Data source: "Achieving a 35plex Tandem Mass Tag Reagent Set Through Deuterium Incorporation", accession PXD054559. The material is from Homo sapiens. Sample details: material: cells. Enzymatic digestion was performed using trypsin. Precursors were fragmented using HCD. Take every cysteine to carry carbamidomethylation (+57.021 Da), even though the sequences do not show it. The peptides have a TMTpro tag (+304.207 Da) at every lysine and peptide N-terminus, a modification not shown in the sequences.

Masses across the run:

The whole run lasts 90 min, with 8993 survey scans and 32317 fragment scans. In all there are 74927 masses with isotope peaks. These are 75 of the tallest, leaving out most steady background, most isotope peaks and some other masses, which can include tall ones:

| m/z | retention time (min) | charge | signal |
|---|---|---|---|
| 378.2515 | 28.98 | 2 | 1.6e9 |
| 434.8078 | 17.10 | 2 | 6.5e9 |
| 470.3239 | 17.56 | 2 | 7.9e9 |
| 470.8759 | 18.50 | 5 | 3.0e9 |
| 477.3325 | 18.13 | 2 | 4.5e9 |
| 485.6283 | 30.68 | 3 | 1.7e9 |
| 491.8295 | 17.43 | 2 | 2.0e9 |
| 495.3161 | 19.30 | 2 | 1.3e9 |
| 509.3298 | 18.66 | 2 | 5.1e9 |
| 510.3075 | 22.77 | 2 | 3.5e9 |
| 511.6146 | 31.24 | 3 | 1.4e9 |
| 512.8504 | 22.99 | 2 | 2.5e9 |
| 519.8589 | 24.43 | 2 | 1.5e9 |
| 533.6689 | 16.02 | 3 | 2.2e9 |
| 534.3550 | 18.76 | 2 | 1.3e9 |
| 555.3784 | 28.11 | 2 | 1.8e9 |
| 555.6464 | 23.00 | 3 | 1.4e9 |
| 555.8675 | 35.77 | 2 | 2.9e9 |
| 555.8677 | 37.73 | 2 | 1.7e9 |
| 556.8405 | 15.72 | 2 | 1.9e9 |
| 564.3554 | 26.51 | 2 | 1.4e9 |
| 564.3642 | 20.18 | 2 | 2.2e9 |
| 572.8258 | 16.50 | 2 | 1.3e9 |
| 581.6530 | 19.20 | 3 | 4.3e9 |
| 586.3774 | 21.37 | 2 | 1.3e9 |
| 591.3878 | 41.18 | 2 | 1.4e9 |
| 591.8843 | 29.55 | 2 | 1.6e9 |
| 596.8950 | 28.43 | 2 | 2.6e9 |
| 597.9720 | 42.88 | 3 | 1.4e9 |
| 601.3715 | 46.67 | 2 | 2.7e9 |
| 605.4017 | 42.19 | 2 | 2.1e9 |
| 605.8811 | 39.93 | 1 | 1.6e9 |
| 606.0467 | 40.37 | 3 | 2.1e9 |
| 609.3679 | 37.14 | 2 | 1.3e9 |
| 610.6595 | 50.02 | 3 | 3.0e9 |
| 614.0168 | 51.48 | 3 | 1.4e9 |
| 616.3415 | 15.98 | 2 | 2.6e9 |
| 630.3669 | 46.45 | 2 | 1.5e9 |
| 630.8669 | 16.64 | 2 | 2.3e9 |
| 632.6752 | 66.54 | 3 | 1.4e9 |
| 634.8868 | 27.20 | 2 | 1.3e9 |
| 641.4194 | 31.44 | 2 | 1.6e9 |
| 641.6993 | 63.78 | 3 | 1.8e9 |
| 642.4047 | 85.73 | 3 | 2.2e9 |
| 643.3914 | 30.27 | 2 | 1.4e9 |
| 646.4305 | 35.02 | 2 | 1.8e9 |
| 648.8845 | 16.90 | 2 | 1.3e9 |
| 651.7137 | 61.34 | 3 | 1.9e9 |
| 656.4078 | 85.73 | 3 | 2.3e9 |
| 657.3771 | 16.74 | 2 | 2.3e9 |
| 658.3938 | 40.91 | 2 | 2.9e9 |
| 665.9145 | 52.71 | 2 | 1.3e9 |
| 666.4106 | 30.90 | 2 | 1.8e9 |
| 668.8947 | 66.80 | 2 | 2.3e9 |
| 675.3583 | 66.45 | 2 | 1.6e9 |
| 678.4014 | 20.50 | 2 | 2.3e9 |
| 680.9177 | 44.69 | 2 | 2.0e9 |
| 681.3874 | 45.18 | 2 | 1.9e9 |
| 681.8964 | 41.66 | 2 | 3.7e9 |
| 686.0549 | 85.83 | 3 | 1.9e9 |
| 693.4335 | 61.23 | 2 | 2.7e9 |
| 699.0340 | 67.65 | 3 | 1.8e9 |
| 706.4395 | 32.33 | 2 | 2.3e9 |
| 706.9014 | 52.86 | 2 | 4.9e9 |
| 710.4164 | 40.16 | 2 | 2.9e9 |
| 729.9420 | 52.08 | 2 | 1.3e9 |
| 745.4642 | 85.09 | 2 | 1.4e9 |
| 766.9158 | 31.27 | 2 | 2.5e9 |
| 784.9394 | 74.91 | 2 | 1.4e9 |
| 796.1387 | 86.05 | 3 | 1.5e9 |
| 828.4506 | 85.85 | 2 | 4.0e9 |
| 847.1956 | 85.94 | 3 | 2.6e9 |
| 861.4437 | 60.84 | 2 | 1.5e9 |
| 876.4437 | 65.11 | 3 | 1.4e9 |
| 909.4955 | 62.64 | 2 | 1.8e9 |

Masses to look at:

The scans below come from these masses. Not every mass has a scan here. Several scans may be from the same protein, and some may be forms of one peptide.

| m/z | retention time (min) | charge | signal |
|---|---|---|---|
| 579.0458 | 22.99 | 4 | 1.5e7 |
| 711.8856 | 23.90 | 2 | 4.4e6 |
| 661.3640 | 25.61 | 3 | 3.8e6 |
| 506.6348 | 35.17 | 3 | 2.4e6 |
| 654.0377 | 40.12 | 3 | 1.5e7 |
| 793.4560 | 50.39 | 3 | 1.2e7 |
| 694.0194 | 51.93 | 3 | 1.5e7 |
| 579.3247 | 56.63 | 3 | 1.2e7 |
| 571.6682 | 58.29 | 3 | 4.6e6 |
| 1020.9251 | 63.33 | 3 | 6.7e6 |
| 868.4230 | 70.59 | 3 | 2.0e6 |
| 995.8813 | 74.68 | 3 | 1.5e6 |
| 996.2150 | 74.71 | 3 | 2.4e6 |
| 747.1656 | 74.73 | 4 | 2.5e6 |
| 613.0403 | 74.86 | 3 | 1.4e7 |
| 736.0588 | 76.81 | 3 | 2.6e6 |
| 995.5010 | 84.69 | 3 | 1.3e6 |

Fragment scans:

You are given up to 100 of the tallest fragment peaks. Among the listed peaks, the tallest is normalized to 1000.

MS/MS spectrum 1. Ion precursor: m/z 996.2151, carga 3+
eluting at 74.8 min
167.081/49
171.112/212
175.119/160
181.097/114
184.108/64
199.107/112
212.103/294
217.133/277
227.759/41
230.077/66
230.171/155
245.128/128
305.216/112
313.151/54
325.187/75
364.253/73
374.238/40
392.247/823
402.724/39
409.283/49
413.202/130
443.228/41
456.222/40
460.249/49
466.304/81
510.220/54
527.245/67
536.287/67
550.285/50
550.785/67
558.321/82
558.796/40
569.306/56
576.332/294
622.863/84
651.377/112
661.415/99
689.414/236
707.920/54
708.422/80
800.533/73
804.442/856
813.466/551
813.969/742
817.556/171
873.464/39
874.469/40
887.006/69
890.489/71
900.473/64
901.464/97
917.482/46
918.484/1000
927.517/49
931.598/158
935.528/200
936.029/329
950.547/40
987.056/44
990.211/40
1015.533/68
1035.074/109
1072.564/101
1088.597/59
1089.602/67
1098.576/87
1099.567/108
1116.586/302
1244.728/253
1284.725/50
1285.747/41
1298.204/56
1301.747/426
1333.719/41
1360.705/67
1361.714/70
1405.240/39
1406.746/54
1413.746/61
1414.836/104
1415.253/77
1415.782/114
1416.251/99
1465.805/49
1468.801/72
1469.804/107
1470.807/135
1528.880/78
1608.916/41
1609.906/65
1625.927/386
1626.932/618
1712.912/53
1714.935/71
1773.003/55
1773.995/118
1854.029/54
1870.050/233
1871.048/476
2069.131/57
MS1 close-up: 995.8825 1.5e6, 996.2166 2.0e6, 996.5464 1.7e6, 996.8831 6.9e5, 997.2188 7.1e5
Fragment ions:
175.12 y1+
817.56 y4+
409.28 y4++
931.60 y5+
466.30 y5++
1244.73 y8+
622.86 y8++
1301.75 y9+
651.38 y9++
1414.84 y10+
707.92 y10++
1528.88 y11+
1625.93 y12+
813.47 y12++
1773.00 y13+
887.01 y13++
1870.05 y14+
935.53 y14++
392.25 b1+
576.33 b3+
689.41 b4+
804.44 b5+
918.48 b6+
1015.53 b7+
1116.59 b8+
1360.71 b10+
800.53 y4-NH3+
1284.73 y9-NH3+
558.32 b3-H2O+
900.47 b6-H2O+
901.46 b6-NH3+
1098.58 b8-H2O+
1099.57 b8-NH3+
364.25 a1+
661.42 a4+
890.49 a6+
1088.60 a8+
990.21 precursor-NH3+++
171.11 int LG
181.10 int PT-H2O
184.11 int NP-CO
199.11 int PT
212.10 int NP
217.13 int PF-CO
230.08 int DN
245.13 int PF
313.15 int NPT
325.19 int PNL
413.20 int PSLD
443.23 int PTPF
456.22 int PFPN
527.25 int PSLDN
569.31 int PFPNL
305.22 intact tag
708.42 y10++ iso1
813.97 y12++ iso1
936.03 y14++ iso1
1089.60 a8+ iso1
1361.71 b10+ iso1
1626.93 y12+ iso1
1774.00 y13+ iso1
1871.05 y14+ iso1
ID: SPSLDNPTPFPNLGPSENPLKR picked at isotope +1
Certainty: confident, 99%
Protein: Interferon regulatory factor 3 (IRF3, Q14653)

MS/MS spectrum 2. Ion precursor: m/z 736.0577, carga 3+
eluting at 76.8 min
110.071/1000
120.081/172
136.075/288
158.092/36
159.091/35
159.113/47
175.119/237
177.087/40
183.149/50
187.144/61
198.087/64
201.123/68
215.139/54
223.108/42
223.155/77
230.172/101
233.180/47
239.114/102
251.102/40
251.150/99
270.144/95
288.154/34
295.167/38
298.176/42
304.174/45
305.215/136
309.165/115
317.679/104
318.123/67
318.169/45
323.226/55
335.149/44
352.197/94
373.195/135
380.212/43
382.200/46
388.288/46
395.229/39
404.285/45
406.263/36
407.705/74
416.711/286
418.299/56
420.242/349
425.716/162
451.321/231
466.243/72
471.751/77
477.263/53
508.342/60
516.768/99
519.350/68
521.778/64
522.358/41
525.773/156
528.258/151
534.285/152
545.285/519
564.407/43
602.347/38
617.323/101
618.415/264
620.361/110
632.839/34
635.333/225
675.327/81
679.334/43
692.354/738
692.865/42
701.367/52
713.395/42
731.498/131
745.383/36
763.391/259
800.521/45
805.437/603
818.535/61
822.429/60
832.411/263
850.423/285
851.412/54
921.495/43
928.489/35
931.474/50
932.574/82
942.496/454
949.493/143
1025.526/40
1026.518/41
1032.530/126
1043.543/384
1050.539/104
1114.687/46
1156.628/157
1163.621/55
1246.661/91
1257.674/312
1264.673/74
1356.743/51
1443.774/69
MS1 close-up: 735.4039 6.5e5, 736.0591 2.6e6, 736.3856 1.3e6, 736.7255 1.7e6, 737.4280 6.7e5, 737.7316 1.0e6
Fragment ions:
175.12 y1+
335.15 y2+
545.29 y4+
692.35 y5+
805.44 y6+
942.50 y7+
471.75 y7++
1043.54 y8+
1156.63 y9+
1257.67 y10+
1356.74 y11+
1443.77 y12+
420.24 b1+
477.26 b2+
534.29 b3+
635.33 b4+
763.39 b5+
850.42 b6+
949.49 b7+
1050.54 b8+
1163.62 b9+
1264.67 b10+
701.37 b11++
158.09 y1-NH3+
318.12 y2-NH3+
528.26 y4-NH3+
675.33 y5-NH3+
1025.53 y8-H2O+
1026.52 y8-NH3+
617.32 b4-H2O+
745.38 b5-H2O+
832.41 b6-H2O+
931.47 b7-H2O+
1032.53 b8-H2O+
1246.66 b10-H2O+
822.43 a6+
921.50 a7+
187.14 int TL-CO
201.12 int VT
215.14 int TL
223.16 int HL-CO
239.11 int TH
251.15 int HL
270.14 int SVT-H2O
288.15 int SVT
352.20 int LTH
110.07 imm(H)
120.08 imm(F)
305.22 intact tag
ID: N(deam)GGTQSVTLTHLFPLCR
Certainty: confident, 99%
Protein: Helicase MOV-10 (MOV10, Q9HCE1)

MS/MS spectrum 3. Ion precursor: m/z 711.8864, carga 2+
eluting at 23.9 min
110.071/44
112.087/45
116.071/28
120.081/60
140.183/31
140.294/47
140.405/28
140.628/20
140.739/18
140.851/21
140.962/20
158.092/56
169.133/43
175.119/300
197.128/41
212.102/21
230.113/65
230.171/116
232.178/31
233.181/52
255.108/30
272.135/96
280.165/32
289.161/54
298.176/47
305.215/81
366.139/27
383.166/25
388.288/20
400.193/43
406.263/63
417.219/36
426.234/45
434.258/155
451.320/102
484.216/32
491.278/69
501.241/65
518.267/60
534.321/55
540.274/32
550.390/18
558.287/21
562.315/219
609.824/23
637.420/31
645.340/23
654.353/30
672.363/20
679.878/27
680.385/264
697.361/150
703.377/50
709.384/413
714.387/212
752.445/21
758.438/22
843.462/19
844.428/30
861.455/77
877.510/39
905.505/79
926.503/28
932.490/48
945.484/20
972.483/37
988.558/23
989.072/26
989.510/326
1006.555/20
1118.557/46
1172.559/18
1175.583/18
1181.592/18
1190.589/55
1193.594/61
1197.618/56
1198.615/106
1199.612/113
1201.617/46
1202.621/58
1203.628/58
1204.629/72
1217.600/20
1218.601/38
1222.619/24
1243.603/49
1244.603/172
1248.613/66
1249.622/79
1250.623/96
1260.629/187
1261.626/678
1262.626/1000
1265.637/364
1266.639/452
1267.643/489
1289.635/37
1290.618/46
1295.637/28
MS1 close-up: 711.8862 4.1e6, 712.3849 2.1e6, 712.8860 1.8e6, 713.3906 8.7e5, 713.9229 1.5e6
Fragment ions:
175.12 y1+
289.16 y2+
417.22 y3+
518.27 y4+
714.39 y6+
861.46 y7+
932.49 y8+
989.51 y9+
434.26 b1+
491.28 b2+
562.32 b3+
709.38 b4+
905.51 b6+
1006.56 b7+
158.09 y1-NH3+
272.14 y2-NH3+
400.19 y3-NH3+
501.24 y4-NH3+
697.36 y6-NH3+
844.43 y7-NH3+
972.48 y9-NH3+
406.26 a1+
534.32 a3+
877.51 a6+
703.38 precursor-NH3++
280.17 int PVT-H2O
298.18 int PVT
426.23 int PVTQ
540.27 int PVTQN
112.09 imm(R-NH3)
120.08 imm(F)
305.22 intact tag
ID: EGAFPVTQNR
Certainty: confident, 99%
Protein: Conserved oligomeric Golgi complex subunit 1 (COG1, Q8WTW3)

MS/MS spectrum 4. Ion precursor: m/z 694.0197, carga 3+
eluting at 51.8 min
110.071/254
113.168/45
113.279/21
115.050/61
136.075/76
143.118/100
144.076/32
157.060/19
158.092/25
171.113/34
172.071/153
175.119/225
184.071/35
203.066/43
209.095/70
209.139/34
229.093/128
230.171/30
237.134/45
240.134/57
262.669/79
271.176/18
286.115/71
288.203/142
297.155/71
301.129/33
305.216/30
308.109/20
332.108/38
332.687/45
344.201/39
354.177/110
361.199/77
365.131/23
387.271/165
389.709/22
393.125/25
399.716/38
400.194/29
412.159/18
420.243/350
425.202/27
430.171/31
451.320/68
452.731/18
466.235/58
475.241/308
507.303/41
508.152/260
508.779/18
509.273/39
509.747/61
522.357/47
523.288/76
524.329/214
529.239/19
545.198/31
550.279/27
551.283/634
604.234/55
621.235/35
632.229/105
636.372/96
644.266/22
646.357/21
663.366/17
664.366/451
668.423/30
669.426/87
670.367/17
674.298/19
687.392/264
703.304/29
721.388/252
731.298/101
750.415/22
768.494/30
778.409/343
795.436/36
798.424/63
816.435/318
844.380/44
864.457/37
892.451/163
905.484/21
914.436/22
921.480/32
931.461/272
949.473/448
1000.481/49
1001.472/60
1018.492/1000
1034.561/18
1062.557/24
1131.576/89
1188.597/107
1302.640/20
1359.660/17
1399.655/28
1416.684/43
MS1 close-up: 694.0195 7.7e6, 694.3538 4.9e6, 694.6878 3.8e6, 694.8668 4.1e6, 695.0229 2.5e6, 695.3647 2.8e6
Fragment ions:
175.12 y1+
288.20 y2+
387.27 y3+
524.33 y4+
262.67 y4++
687.39 y5+
344.20 y5++
816.44 y6+
931.46 y7+
466.24 y7++
1018.49 y8+
509.75 y8++
1131.58 y9+
1188.60 y10+
1302.64 y11+
1359.66 y12+
1416.68 y13+
420.24 b1+
551.28 b2+
664.37 b3+
721.39 b4+
778.41 b5+
892.45 b6+
949.47 b7+
1062.56 b8+
158.09 y1-NH3+
271.18 y2-NH3+
507.30 y4-NH3+
670.37 y5-NH3+
798.42 y6-H2O+
399.72 y6-H2O++
914.44 y7-NH3+
1000.48 y8-H2O+
1001.47 y8-NH3+
1399.66 y13-NH3+
646.36 b3-H2O+
523.29 a2+
636.37 a3+
750.42 a5+
864.46 a6+
921.48 a7+
1034.56 a8+
115.05 int GG
143.12 int LG-CO
144.08 int GN-CO
171.11 int LG
172.07 int GN
203.07 int SD
209.14 int HV-CO
229.09 int GGN
237.13 int HV
286.12 int GGNG
301.13 int YH
332.11 int SDE
400.19 int YHV
412.16 int EYH-H2O
430.17 int EYH
529.24 int EYHV
545.20 int DEYH
110.07 imm(H)
136.08 imm(Y)
305.22 intact tag
ID: DMLGGNGISDEYHVIR
Certainty: confident, 99%
Protein: Glutaryl-CoA dehydrogenase, mitochondrial (GCDH, Q92947)

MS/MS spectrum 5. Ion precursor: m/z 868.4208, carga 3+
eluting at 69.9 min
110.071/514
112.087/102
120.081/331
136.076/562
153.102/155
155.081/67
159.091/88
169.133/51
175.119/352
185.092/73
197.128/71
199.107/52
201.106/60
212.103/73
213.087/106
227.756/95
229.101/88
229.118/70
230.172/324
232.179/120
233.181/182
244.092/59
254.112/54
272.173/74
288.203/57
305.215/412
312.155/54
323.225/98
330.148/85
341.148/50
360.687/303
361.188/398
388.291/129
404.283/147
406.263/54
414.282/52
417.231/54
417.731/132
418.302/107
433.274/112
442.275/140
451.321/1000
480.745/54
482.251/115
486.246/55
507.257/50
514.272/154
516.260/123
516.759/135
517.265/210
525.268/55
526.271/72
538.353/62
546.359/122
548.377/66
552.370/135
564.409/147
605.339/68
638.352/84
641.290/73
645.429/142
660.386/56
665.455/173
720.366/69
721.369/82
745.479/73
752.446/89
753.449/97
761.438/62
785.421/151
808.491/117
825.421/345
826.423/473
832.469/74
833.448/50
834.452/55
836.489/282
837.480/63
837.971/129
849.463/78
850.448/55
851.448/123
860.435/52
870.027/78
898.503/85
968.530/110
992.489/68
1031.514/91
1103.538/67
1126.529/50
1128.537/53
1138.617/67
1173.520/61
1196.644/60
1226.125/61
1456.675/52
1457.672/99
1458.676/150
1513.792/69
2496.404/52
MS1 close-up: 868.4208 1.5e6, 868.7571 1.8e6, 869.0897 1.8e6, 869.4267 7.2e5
Fragment ions:
175.12 y1+
272.17 y2+
514.27 y4+
825.42 y7+
1126.53 y9+
442.28 b1+
605.34 b2+
720.37 b3+
360.69 b3++
833.45 b4+
417.23 b4++
525.27 b6++
1031.51 b6-H2O+
516.26 b6-H2O++
414.28 a1+
312.16 int DPV
330.15 int PMT
110.07 imm(H)
112.09 imm(R-NH3)
136.08 imm(Y)
159.09 imm(W)
305.22 intact tag
516.76 b6-H2O++ iso1
ID: HYDLESVPMTWDPVDQNPR
Certainty: confident, 99%
Protein: Helicase MOV-10 (MOV10, Q9HCE1)

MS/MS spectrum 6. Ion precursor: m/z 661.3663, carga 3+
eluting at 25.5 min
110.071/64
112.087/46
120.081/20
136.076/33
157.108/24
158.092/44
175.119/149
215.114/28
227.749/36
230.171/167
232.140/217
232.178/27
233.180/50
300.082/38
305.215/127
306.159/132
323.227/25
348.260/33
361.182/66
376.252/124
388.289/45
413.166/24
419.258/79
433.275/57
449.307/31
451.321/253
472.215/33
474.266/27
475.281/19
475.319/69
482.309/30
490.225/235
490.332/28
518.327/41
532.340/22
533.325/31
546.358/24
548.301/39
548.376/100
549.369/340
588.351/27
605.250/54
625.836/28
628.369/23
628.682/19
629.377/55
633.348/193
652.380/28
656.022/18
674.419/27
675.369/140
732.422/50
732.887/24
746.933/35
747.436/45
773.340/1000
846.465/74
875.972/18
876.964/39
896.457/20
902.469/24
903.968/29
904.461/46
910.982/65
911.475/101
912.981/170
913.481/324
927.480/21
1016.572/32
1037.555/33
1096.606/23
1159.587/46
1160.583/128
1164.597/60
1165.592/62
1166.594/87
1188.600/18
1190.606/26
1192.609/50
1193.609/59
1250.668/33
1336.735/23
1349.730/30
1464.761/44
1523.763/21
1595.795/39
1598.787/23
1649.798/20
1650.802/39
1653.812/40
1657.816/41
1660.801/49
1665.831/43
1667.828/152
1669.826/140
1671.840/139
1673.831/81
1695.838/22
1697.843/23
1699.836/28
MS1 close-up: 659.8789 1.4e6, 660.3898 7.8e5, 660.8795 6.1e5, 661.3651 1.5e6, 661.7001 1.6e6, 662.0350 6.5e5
Fragment ions:
175.12 y1+
232.14 y2+
361.18 y3+
490.23 y4+
605.25 y5+
1037.56 y6+
1250.67 y8+
625.84 y8++
1349.73 y9+
675.37 y9++
1464.76 y10+
732.89 y10++
419.26 b1+
518.33 b2+
633.35 b3+
732.42 b4+
846.47 b5+
746.93 b8++
875.97 b10++
157.11 y1-H2O+
158.09 y1-NH3+
215.11 y2-NH3+
472.22 y4-H2O+
490.33 a2+
112.09 imm(R-NH3)
305.22 intact tag
747.44 b8++ iso1
ID: NVDVNVKDEEGR
Certainty: confident, 99%
Protein: Acyl-CoA-binding domain-containing protein 6 (ACBD6, Q9BR61)

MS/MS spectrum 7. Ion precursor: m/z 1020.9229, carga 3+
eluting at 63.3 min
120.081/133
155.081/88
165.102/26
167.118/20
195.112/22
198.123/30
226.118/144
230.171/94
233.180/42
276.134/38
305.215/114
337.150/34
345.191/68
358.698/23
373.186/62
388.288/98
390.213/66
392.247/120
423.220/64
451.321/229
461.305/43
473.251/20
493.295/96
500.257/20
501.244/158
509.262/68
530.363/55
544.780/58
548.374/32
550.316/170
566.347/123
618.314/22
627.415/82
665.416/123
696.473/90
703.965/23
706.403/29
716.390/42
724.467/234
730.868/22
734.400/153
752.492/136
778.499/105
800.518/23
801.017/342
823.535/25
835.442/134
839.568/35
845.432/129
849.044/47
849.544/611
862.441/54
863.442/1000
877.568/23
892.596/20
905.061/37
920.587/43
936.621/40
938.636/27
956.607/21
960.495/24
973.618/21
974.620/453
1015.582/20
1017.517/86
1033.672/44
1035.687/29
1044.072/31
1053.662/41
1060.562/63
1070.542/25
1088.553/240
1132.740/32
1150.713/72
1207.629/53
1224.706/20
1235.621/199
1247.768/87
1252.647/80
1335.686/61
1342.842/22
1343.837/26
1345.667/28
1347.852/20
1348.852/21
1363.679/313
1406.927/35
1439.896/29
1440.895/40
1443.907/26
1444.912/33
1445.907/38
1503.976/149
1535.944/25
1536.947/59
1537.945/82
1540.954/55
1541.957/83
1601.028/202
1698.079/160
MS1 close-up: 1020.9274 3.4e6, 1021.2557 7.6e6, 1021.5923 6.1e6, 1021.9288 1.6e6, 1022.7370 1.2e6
Fragment ions: no ion series assigned
ID: no peptide assigned

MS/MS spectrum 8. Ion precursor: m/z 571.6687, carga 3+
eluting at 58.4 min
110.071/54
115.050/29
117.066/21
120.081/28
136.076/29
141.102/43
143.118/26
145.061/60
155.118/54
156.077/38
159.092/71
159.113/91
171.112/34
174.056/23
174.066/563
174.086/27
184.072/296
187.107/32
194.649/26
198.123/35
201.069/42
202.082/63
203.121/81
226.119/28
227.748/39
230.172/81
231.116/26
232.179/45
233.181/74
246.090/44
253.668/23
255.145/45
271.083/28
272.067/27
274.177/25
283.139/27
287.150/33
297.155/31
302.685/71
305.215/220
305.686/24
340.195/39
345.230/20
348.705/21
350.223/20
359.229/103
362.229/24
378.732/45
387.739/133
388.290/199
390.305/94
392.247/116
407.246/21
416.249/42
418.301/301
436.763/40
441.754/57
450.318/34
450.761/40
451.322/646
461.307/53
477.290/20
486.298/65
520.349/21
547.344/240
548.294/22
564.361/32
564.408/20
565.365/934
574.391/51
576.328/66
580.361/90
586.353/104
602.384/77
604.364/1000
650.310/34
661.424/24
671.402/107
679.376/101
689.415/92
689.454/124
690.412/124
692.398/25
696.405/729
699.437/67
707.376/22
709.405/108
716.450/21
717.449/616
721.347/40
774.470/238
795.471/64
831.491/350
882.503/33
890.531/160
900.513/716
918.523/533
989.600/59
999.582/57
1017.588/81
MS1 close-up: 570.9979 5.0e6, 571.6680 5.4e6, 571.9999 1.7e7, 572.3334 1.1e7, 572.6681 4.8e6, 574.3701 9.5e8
Fragment ions:
451.32 y1+
565.37 y2+
696.41 y3+
348.71 y3++
795.47 y4+
882.50 y5+
441.75 y5++
418.30 b1+
547.34 b2+
604.36 b3+
717.45 b4+
774.47 b5+
831.49 b6+
918.52 b7+
1017.59 b8+
679.38 y3-NH3+
340.20 y3-NH3++
586.35 b3-H2O+
699.44 b4-H2O+
900.51 b7-H2O+
999.58 b8-H2O+
390.31 a1+
689.45 a4+
890.53 a7+
989.60 a8+
115.05 int GG
117.07 int GS-CO
143.12 int GL-CO
145.06 int GS
159.11 int SV-CO
171.11 int GL
184.07 int GGS-H2O
187.11 int SV
202.08 int GGS
203.12 int VM-CO
231.12 int VM
246.09 int MN
305.22 intact tag
ID: IEGLGGSVMNK
Certainty: confident, 99%
Protein: Protein phosphatase 1D (PPM1D, O15297)

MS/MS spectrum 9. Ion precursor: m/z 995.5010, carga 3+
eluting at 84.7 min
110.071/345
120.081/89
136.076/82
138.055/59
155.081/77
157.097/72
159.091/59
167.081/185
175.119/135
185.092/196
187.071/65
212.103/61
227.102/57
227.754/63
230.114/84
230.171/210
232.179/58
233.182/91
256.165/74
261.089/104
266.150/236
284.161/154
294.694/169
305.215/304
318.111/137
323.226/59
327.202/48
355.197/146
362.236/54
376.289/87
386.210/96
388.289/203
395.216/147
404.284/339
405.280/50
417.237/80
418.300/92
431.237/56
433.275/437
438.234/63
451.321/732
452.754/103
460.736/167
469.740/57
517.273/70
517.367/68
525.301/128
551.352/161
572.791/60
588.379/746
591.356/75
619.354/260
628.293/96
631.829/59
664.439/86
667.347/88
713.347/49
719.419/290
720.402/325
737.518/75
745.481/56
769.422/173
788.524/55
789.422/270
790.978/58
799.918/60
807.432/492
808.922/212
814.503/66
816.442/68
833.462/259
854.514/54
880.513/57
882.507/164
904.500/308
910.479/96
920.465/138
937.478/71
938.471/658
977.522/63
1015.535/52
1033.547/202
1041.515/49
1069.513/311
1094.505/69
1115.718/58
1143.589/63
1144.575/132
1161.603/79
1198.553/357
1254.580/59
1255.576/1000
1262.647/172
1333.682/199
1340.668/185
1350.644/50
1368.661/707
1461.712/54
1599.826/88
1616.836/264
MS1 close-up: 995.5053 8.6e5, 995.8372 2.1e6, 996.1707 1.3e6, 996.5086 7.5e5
Fragment ions:
451.32 y1+
588.38 y2+
294.69 y2++
719.42 y3+
833.46 y4+
417.24 y4++
904.50 y5+
452.75 y5++
1033.55 y6+
517.27 y6++
1161.60 y7+
1262.65 y8+
631.83 y8++
1333.68 y9+
667.35 y9++
1616.84 y12+
808.92 y12++
433.28 b1+
619.35 b2+
720.40 b3+
807.43 b4+
938.47 b5+
1069.51 b6+
1198.55 b7+
1255.58 b8+
1368.66 b9+
816.44 y4-NH3+
1015.54 y6-H2O+
1143.59 y7-H2O+
1144.58 y7-NH3+
572.79 y7-NH3++
1599.83 y12-NH3+
799.92 y12-H2O++
789.42 b4-H2O+
920.47 b5-H2O+
1350.64 b9-H2O+
405.28 a1+
591.36 a2+
910.48 a5+
1041.52 a6+
1340.67 a9+
157.10 int PS-CO
167.08 int PS-H2O
185.09 int PS
187.07 int EG
212.10 int TQ-H2O
230.11 int TQ
261.09 int ME
266.15 int PSV-H2O
284.16 int PSV
318.11 int MEG
355.20 int GLPS
110.07 imm(H)
159.09 imm(W)
305.22 intact tag
ID: QWTSMMEGLPSVATQEANMHK
Certainty: confident, 99%
Protein: Trinucleotide repeat-containing gene 6B protein (TNRC6B, Q9UPQ9)

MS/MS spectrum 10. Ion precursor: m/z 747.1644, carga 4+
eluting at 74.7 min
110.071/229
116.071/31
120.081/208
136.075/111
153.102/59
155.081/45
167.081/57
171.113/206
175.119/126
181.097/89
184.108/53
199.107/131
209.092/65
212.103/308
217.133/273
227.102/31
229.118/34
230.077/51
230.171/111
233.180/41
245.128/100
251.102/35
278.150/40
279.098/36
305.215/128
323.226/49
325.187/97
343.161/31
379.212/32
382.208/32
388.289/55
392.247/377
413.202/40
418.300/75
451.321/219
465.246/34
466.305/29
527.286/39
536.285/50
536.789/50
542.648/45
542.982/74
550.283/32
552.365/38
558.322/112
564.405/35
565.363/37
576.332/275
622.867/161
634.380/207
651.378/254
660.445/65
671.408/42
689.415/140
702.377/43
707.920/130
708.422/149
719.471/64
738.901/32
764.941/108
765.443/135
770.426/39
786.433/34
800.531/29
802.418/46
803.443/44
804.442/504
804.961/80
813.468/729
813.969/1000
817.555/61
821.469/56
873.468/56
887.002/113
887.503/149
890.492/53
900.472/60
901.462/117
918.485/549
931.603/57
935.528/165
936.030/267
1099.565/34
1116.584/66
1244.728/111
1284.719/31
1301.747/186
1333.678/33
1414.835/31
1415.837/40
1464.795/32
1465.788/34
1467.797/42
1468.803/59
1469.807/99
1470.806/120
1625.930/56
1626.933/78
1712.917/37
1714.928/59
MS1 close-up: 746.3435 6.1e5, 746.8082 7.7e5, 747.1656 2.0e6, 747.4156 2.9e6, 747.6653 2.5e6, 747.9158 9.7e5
Fragment ions:
175.12 y1+
817.56 y4+
931.60 y5+
466.31 y5++
1244.73 y8+
622.87 y8++
1301.75 y9+
651.38 y9++
1414.84 y10+
707.92 y10++
764.94 y11++
1625.93 y12+
813.47 y12++
542.65 y12+++
887.00 y13++
935.53 y14++
392.25 b1+
576.33 b3+
689.42 b4+
804.44 b5+
918.49 b6+
1116.58 b8+
800.53 y4-NH3+
1284.72 y9-NH3+
804.96 y12-NH3++
558.32 b3-H2O+
671.41 b4-H2O+
786.43 b5-H2O+
900.47 b6-H2O+
901.46 b6-NH3+
1099.57 b8-NH3+
890.49 a6+
155.08 int GP
171.11 int LG
181.10 int PT-H2O
184.11 int NP-CO
199.11 int PT
212.10 int NP
217.13 int PF-CO
229.12 int LD
230.08 int DN
245.13 int PF
325.19 int PNL
343.16 int LDN
382.21 int PNLG
413.20 int PSLD
120.08 imm(F)
305.22 intact tag
542.98 y12+++ iso1
708.42 y10++ iso1
765.44 y11++ iso1
813.97 y12++ iso1
887.50 y13++ iso1
936.03 y14++ iso1
1415.84 y10+ iso1
1626.93 y12+ iso1
ID: SPSLDNPTPFPNLGPSENPLKR
Certainty: confident, 99%
Protein: Interferon regulatory factor 3 (IRF3, Q14653)

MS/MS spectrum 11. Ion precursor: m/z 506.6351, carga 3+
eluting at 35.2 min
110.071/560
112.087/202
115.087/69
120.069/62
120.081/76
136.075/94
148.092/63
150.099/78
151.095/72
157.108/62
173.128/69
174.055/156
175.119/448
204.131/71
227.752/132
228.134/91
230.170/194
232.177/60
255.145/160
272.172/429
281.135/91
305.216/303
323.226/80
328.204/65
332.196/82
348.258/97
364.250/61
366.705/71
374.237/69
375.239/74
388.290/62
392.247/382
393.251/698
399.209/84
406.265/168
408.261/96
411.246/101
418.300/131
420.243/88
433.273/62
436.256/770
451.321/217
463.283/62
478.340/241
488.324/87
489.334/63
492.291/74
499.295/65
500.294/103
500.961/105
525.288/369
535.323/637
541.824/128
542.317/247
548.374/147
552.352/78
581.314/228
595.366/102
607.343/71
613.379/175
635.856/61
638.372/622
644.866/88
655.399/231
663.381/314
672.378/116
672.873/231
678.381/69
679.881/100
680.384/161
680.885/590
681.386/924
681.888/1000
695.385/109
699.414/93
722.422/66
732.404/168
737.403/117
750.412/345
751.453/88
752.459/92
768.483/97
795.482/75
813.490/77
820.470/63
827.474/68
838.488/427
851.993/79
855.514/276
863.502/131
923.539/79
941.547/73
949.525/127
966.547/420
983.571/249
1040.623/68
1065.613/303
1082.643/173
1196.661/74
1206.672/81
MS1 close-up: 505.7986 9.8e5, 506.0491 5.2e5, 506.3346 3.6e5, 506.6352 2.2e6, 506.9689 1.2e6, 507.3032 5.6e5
Fragment ions:
175.12 y1+
272.17 y2+
542.32 y4+
655.40 y5+
328.20 y5++
768.48 y6+
855.51 y7+
983.57 y8+
492.29 y8++
1082.64 y9+
541.82 y9++
436.26 b1+
535.32 b2+
663.38 b3+
750.41 b4+
863.50 b5+
157.11 y1-H2O+
255.15 y2-NH3+
411.25 y3-NH3+
525.29 y4-NH3+
638.37 y5-NH3+
751.45 y6-NH3+
838.49 y7-NH3+
966.55 y8-NH3+
1065.61 y9-NH3+
732.40 b4-H2O+
408.26 a1+
722.42 a4+
500.96 precursor-NH3+++
228.13 int VQ
112.09 imm(R-NH3)
305.22 intact tag
ID: MVQSIINRPR
Certainty: confident, 99%
Protein: Multiple PDZ domain protein (MPDZ, O75970)

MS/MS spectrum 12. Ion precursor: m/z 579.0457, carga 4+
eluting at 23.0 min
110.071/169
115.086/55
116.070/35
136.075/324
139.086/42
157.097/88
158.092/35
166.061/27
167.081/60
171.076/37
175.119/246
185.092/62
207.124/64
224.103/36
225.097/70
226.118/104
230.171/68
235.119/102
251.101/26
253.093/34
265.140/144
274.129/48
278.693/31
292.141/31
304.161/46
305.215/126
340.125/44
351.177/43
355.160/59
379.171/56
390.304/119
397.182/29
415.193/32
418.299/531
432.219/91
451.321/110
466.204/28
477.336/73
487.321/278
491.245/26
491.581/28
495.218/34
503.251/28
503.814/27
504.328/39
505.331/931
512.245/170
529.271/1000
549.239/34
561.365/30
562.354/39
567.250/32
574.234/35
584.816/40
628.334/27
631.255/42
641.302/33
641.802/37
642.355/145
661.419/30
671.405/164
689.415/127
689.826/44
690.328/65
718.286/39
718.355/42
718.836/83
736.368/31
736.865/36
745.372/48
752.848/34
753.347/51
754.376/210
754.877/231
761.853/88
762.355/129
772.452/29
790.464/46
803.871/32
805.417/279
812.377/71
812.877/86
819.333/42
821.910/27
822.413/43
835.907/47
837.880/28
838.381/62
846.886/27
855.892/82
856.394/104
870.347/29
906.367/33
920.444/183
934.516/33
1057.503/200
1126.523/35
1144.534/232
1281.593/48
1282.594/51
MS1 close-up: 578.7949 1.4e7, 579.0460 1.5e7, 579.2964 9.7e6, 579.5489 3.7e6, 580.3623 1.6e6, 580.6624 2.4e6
Fragment ions:
175.12 y1+
304.16 y2+
432.22 y3+
529.27 y4+
265.14 y4++
642.36 y5+
805.42 y6+
920.44 y7+
1057.50 y8+
1144.53 y9+
1281.59 y10+
641.30 y10++
689.83 y11++
761.85 y13++
812.38 y14++
855.89 y15++
418.30 b1+
505.33 b2+
689.42 b4+
790.46 b5+
934.52 b7+
584.82 b9++
628.33 b10++
754.38 b12++
503.25 b12+++
835.91 b13++
158.09 y1-NH3+
415.19 y3-NH3+
512.25 y4-NH3+
1126.52 y9-H2O+
752.85 y13-H2O++
753.35 y13-NH3++
803.87 y14-NH3++
846.89 y15-H2O++
487.32 b2-H2O+
671.41 b4-H2O+
772.45 b5-H2O+
745.37 b12-H2O++
390.30 a1+
477.34 a2+
661.42 a4+
157.10 int SP-CO
167.08 int SP-H2O
185.09 int SP
207.12 int PH-CO
225.10 int HS
226.12 int PQ
235.12 int PH
253.09 int HD
292.14 int GPH
340.13 int SHD
355.16 int PQE
379.17 int SGPH
574.23 int PHSHD
110.07 imm(H)
136.08 imm(Y)
305.22 intact tag
641.80 y10++ iso1
690.33 y11++ iso1
754.88 b12++ iso1
762.36 y13++ iso1
812.88 y14++ iso1
856.39 y15++ iso1
1282.59 y10+ iso1
ID: LSPSTSGPHSHDYLPQER picked at isotope +1
Certainty: confident, 99%
Protein: Helicase MOV-10 (MOV10, Q9HCE1)

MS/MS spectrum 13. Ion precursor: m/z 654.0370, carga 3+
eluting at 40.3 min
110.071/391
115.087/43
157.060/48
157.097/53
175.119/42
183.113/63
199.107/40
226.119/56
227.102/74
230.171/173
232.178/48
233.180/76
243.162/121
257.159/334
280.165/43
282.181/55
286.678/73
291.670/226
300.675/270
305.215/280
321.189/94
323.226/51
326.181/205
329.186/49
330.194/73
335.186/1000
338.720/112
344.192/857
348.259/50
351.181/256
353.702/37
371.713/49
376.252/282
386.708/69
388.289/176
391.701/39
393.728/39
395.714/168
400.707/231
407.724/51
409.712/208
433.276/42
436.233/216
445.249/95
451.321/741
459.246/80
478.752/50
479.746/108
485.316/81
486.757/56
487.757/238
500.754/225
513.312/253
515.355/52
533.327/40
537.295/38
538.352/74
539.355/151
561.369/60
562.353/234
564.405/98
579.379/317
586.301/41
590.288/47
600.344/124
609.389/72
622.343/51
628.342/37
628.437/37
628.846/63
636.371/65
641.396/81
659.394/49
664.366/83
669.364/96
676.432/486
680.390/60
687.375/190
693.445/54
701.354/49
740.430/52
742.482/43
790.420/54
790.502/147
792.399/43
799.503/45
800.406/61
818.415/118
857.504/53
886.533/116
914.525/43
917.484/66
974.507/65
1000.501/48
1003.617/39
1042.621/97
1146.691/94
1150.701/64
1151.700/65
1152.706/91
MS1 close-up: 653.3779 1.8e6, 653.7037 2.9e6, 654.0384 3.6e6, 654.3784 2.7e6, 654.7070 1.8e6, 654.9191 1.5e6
Fragment ions:
451.32 y1+
564.41 y2+
693.45 y3+
790.50 y4+
701.35 b4+
351.18 b4++
407.72 b5++
436.23 b6++
1000.50 b7+
500.75 b7++
110.07 imm(H)
305.22 intact tag
ID: GHSDLGEVAPEIK
Certainty: confident, 99%
Protein: Up-regulator of cell proliferation (URGCP, Q8TCY9)

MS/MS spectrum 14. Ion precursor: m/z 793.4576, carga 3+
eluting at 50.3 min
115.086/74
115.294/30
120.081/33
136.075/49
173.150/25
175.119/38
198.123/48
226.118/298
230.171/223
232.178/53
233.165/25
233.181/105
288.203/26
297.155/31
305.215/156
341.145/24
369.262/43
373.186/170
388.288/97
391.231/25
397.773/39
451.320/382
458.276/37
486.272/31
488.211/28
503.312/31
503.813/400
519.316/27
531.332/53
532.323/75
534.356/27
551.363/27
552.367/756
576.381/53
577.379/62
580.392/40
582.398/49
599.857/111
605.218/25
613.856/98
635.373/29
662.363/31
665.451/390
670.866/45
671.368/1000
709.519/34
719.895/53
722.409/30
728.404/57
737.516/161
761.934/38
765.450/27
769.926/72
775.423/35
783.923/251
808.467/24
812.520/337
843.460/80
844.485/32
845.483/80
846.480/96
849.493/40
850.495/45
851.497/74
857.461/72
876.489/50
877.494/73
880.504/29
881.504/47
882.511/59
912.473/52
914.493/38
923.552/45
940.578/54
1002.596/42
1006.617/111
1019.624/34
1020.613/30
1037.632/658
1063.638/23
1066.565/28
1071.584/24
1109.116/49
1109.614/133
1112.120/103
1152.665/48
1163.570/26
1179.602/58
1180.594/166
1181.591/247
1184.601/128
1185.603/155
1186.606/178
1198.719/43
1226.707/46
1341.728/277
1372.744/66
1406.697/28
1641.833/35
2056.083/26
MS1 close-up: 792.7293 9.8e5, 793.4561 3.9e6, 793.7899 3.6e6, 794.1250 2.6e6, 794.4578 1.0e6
Fragment ions:
451.32 y1+
552.37 y2+
665.45 y3+
812.52 y4+
940.58 y5+
1037.63 y6+
519.32 y6++
1152.67 y7+
1372.74 y9+
1641.83 y12+
737.52 b1+
369.26 b1++
397.77 b2++
1006.62 b4+
503.81 b4++
1063.64 b5+
532.32 b5++
1226.71 b6+
613.86 b6++
1341.73 b7+
671.37 b7++
719.90 b8++
783.92 b9++
857.46 b10++
534.36 y2-H2O+
923.55 y5-NH3+
1019.62 y6-H2O+
1020.61 y6-NH3+
662.36 b7-H2O++
709.52 a1+
198.12 int PQ-CO
226.12 int PQ
341.15 int DPQ
373.19 int PQF
486.27 int PQFI
488.21 int DPQF
120.08 imm(F)
136.08 imm(Y)
305.22 intact tag
ID: KGPDGYDPQFITK
Certainty: confident, 99%
Protein: Helicase MOV-10 (MOV10, Q9HCE1)

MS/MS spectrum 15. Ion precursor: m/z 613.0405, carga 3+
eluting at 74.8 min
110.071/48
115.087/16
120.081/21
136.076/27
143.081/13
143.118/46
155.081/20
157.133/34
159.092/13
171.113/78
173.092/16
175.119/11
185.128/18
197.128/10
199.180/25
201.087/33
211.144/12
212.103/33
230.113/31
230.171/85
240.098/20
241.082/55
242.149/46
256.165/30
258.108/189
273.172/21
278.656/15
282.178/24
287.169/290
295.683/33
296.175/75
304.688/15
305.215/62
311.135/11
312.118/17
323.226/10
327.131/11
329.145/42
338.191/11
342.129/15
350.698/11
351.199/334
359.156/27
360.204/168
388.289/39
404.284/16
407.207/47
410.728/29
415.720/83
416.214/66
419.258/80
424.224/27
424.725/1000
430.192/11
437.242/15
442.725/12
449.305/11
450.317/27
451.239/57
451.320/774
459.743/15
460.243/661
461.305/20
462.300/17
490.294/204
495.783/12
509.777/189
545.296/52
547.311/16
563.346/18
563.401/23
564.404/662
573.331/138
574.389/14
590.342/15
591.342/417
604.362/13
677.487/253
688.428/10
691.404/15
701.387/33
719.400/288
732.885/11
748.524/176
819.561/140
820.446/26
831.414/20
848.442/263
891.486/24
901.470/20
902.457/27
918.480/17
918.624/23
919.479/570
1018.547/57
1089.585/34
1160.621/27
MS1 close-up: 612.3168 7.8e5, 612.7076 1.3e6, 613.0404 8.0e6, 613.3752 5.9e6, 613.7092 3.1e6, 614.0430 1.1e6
Fragment ions:
451.32 y1+
564.40 y2+
677.49 y3+
748.52 y4+
819.56 y5+
918.62 y6+
419.26 b1+
490.29 b2+
591.34 b3+
719.40 b4+
848.44 b5+
919.48 b6+
1018.55 b7+
1089.59 b8+
1160.62 b9+
573.33 b3-H2O+
701.39 b4-H2O+
831.41 b5-NH3+
901.47 b6-H2O+
902.46 b6-NH3+
462.30 a2+
563.35 a3+
691.40 a4+
820.45 a5+
891.49 a6+
115.09 int AA-CO
143.08 int AA
143.12 int AV-CO
155.08 int AT-H2O
157.13 int AL-CO
171.11 int AV
173.09 int AT
185.13 int AL
201.09 int EA
212.10 int TQ-H2O
230.11 int TQ
240.10 int QE-H2O
242.15 int AVA
256.17 int AAL
258.11 int QE
311.14 int QEA-H2O
329.15 int QEA
359.16 int TQE
430.19 int ATQE
305.22 intact tag
ID: NATQEAVAALLK
Certainty: confident, 99%
Protein: Multiple PDZ domain protein (MPDZ, O75970)

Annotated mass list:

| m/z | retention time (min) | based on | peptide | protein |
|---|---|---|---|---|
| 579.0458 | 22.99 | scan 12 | LSPSTSGPHSHDYLPQER picked at isotope +1 | MOV10 |
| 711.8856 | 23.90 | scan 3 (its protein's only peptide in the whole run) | EGAFPVTQNR | COG1 (rests on one peptide) |
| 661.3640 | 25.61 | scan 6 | NVDVNVKDEEGR | ACBD6 |
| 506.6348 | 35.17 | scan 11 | MVQSIINRPR | MPDZ |
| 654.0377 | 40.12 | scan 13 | GHSDLGEVAPEIK | URGCP |
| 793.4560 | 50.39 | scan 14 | KGPDGYDPQFITK | MOV10 |
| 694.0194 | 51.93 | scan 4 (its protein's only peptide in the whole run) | DMLGGNGISDEYHVIR | GCDH (rests on one peptide) |
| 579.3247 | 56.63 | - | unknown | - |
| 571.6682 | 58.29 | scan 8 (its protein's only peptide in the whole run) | IEGLGGSVMNK | PPM1D (rests on one peptide) |
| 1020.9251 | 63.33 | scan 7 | unknown | - |
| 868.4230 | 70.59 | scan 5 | HYDLESVPMTWDPVDQNPR | MOV10 |
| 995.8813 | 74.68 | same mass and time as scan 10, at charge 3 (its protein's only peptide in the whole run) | SPSLDNPTPFPNLGPSENPLKR | IRF3 (rests on one peptide) |
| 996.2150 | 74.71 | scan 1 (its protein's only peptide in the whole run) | SPSLDNPTPFPNLGPSENPLKR picked at isotope +1 | IRF3 (rests on one peptide) |
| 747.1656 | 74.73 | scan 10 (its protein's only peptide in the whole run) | SPSLDNPTPFPNLGPSENPLKR | IRF3 (rests on one peptide) |
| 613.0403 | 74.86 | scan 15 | NATQEAVAALLK | MPDZ |
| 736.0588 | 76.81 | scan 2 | N(deam)GGTQSVTLTHLFPLCR | MOV10 |
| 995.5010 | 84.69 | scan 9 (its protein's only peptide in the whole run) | QWTSMMEGLPSVATQEANMHK | TNRC6B (rests on one peptide) |

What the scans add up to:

- Scans 2, 5, 12 and 14: 4 peptides of Helicase MOV-10 (MOV10, Q9HCE1). These scans cover residues 157-173, 357-375, 715-727 and 968-985 of its 1003 residues.
- Scans 11 and 15: 2 peptides of Multiple PDZ domain protein (MPDZ, O75970). These scans cover residues 1238-1247 and 1782-1793 of its 2070 residues.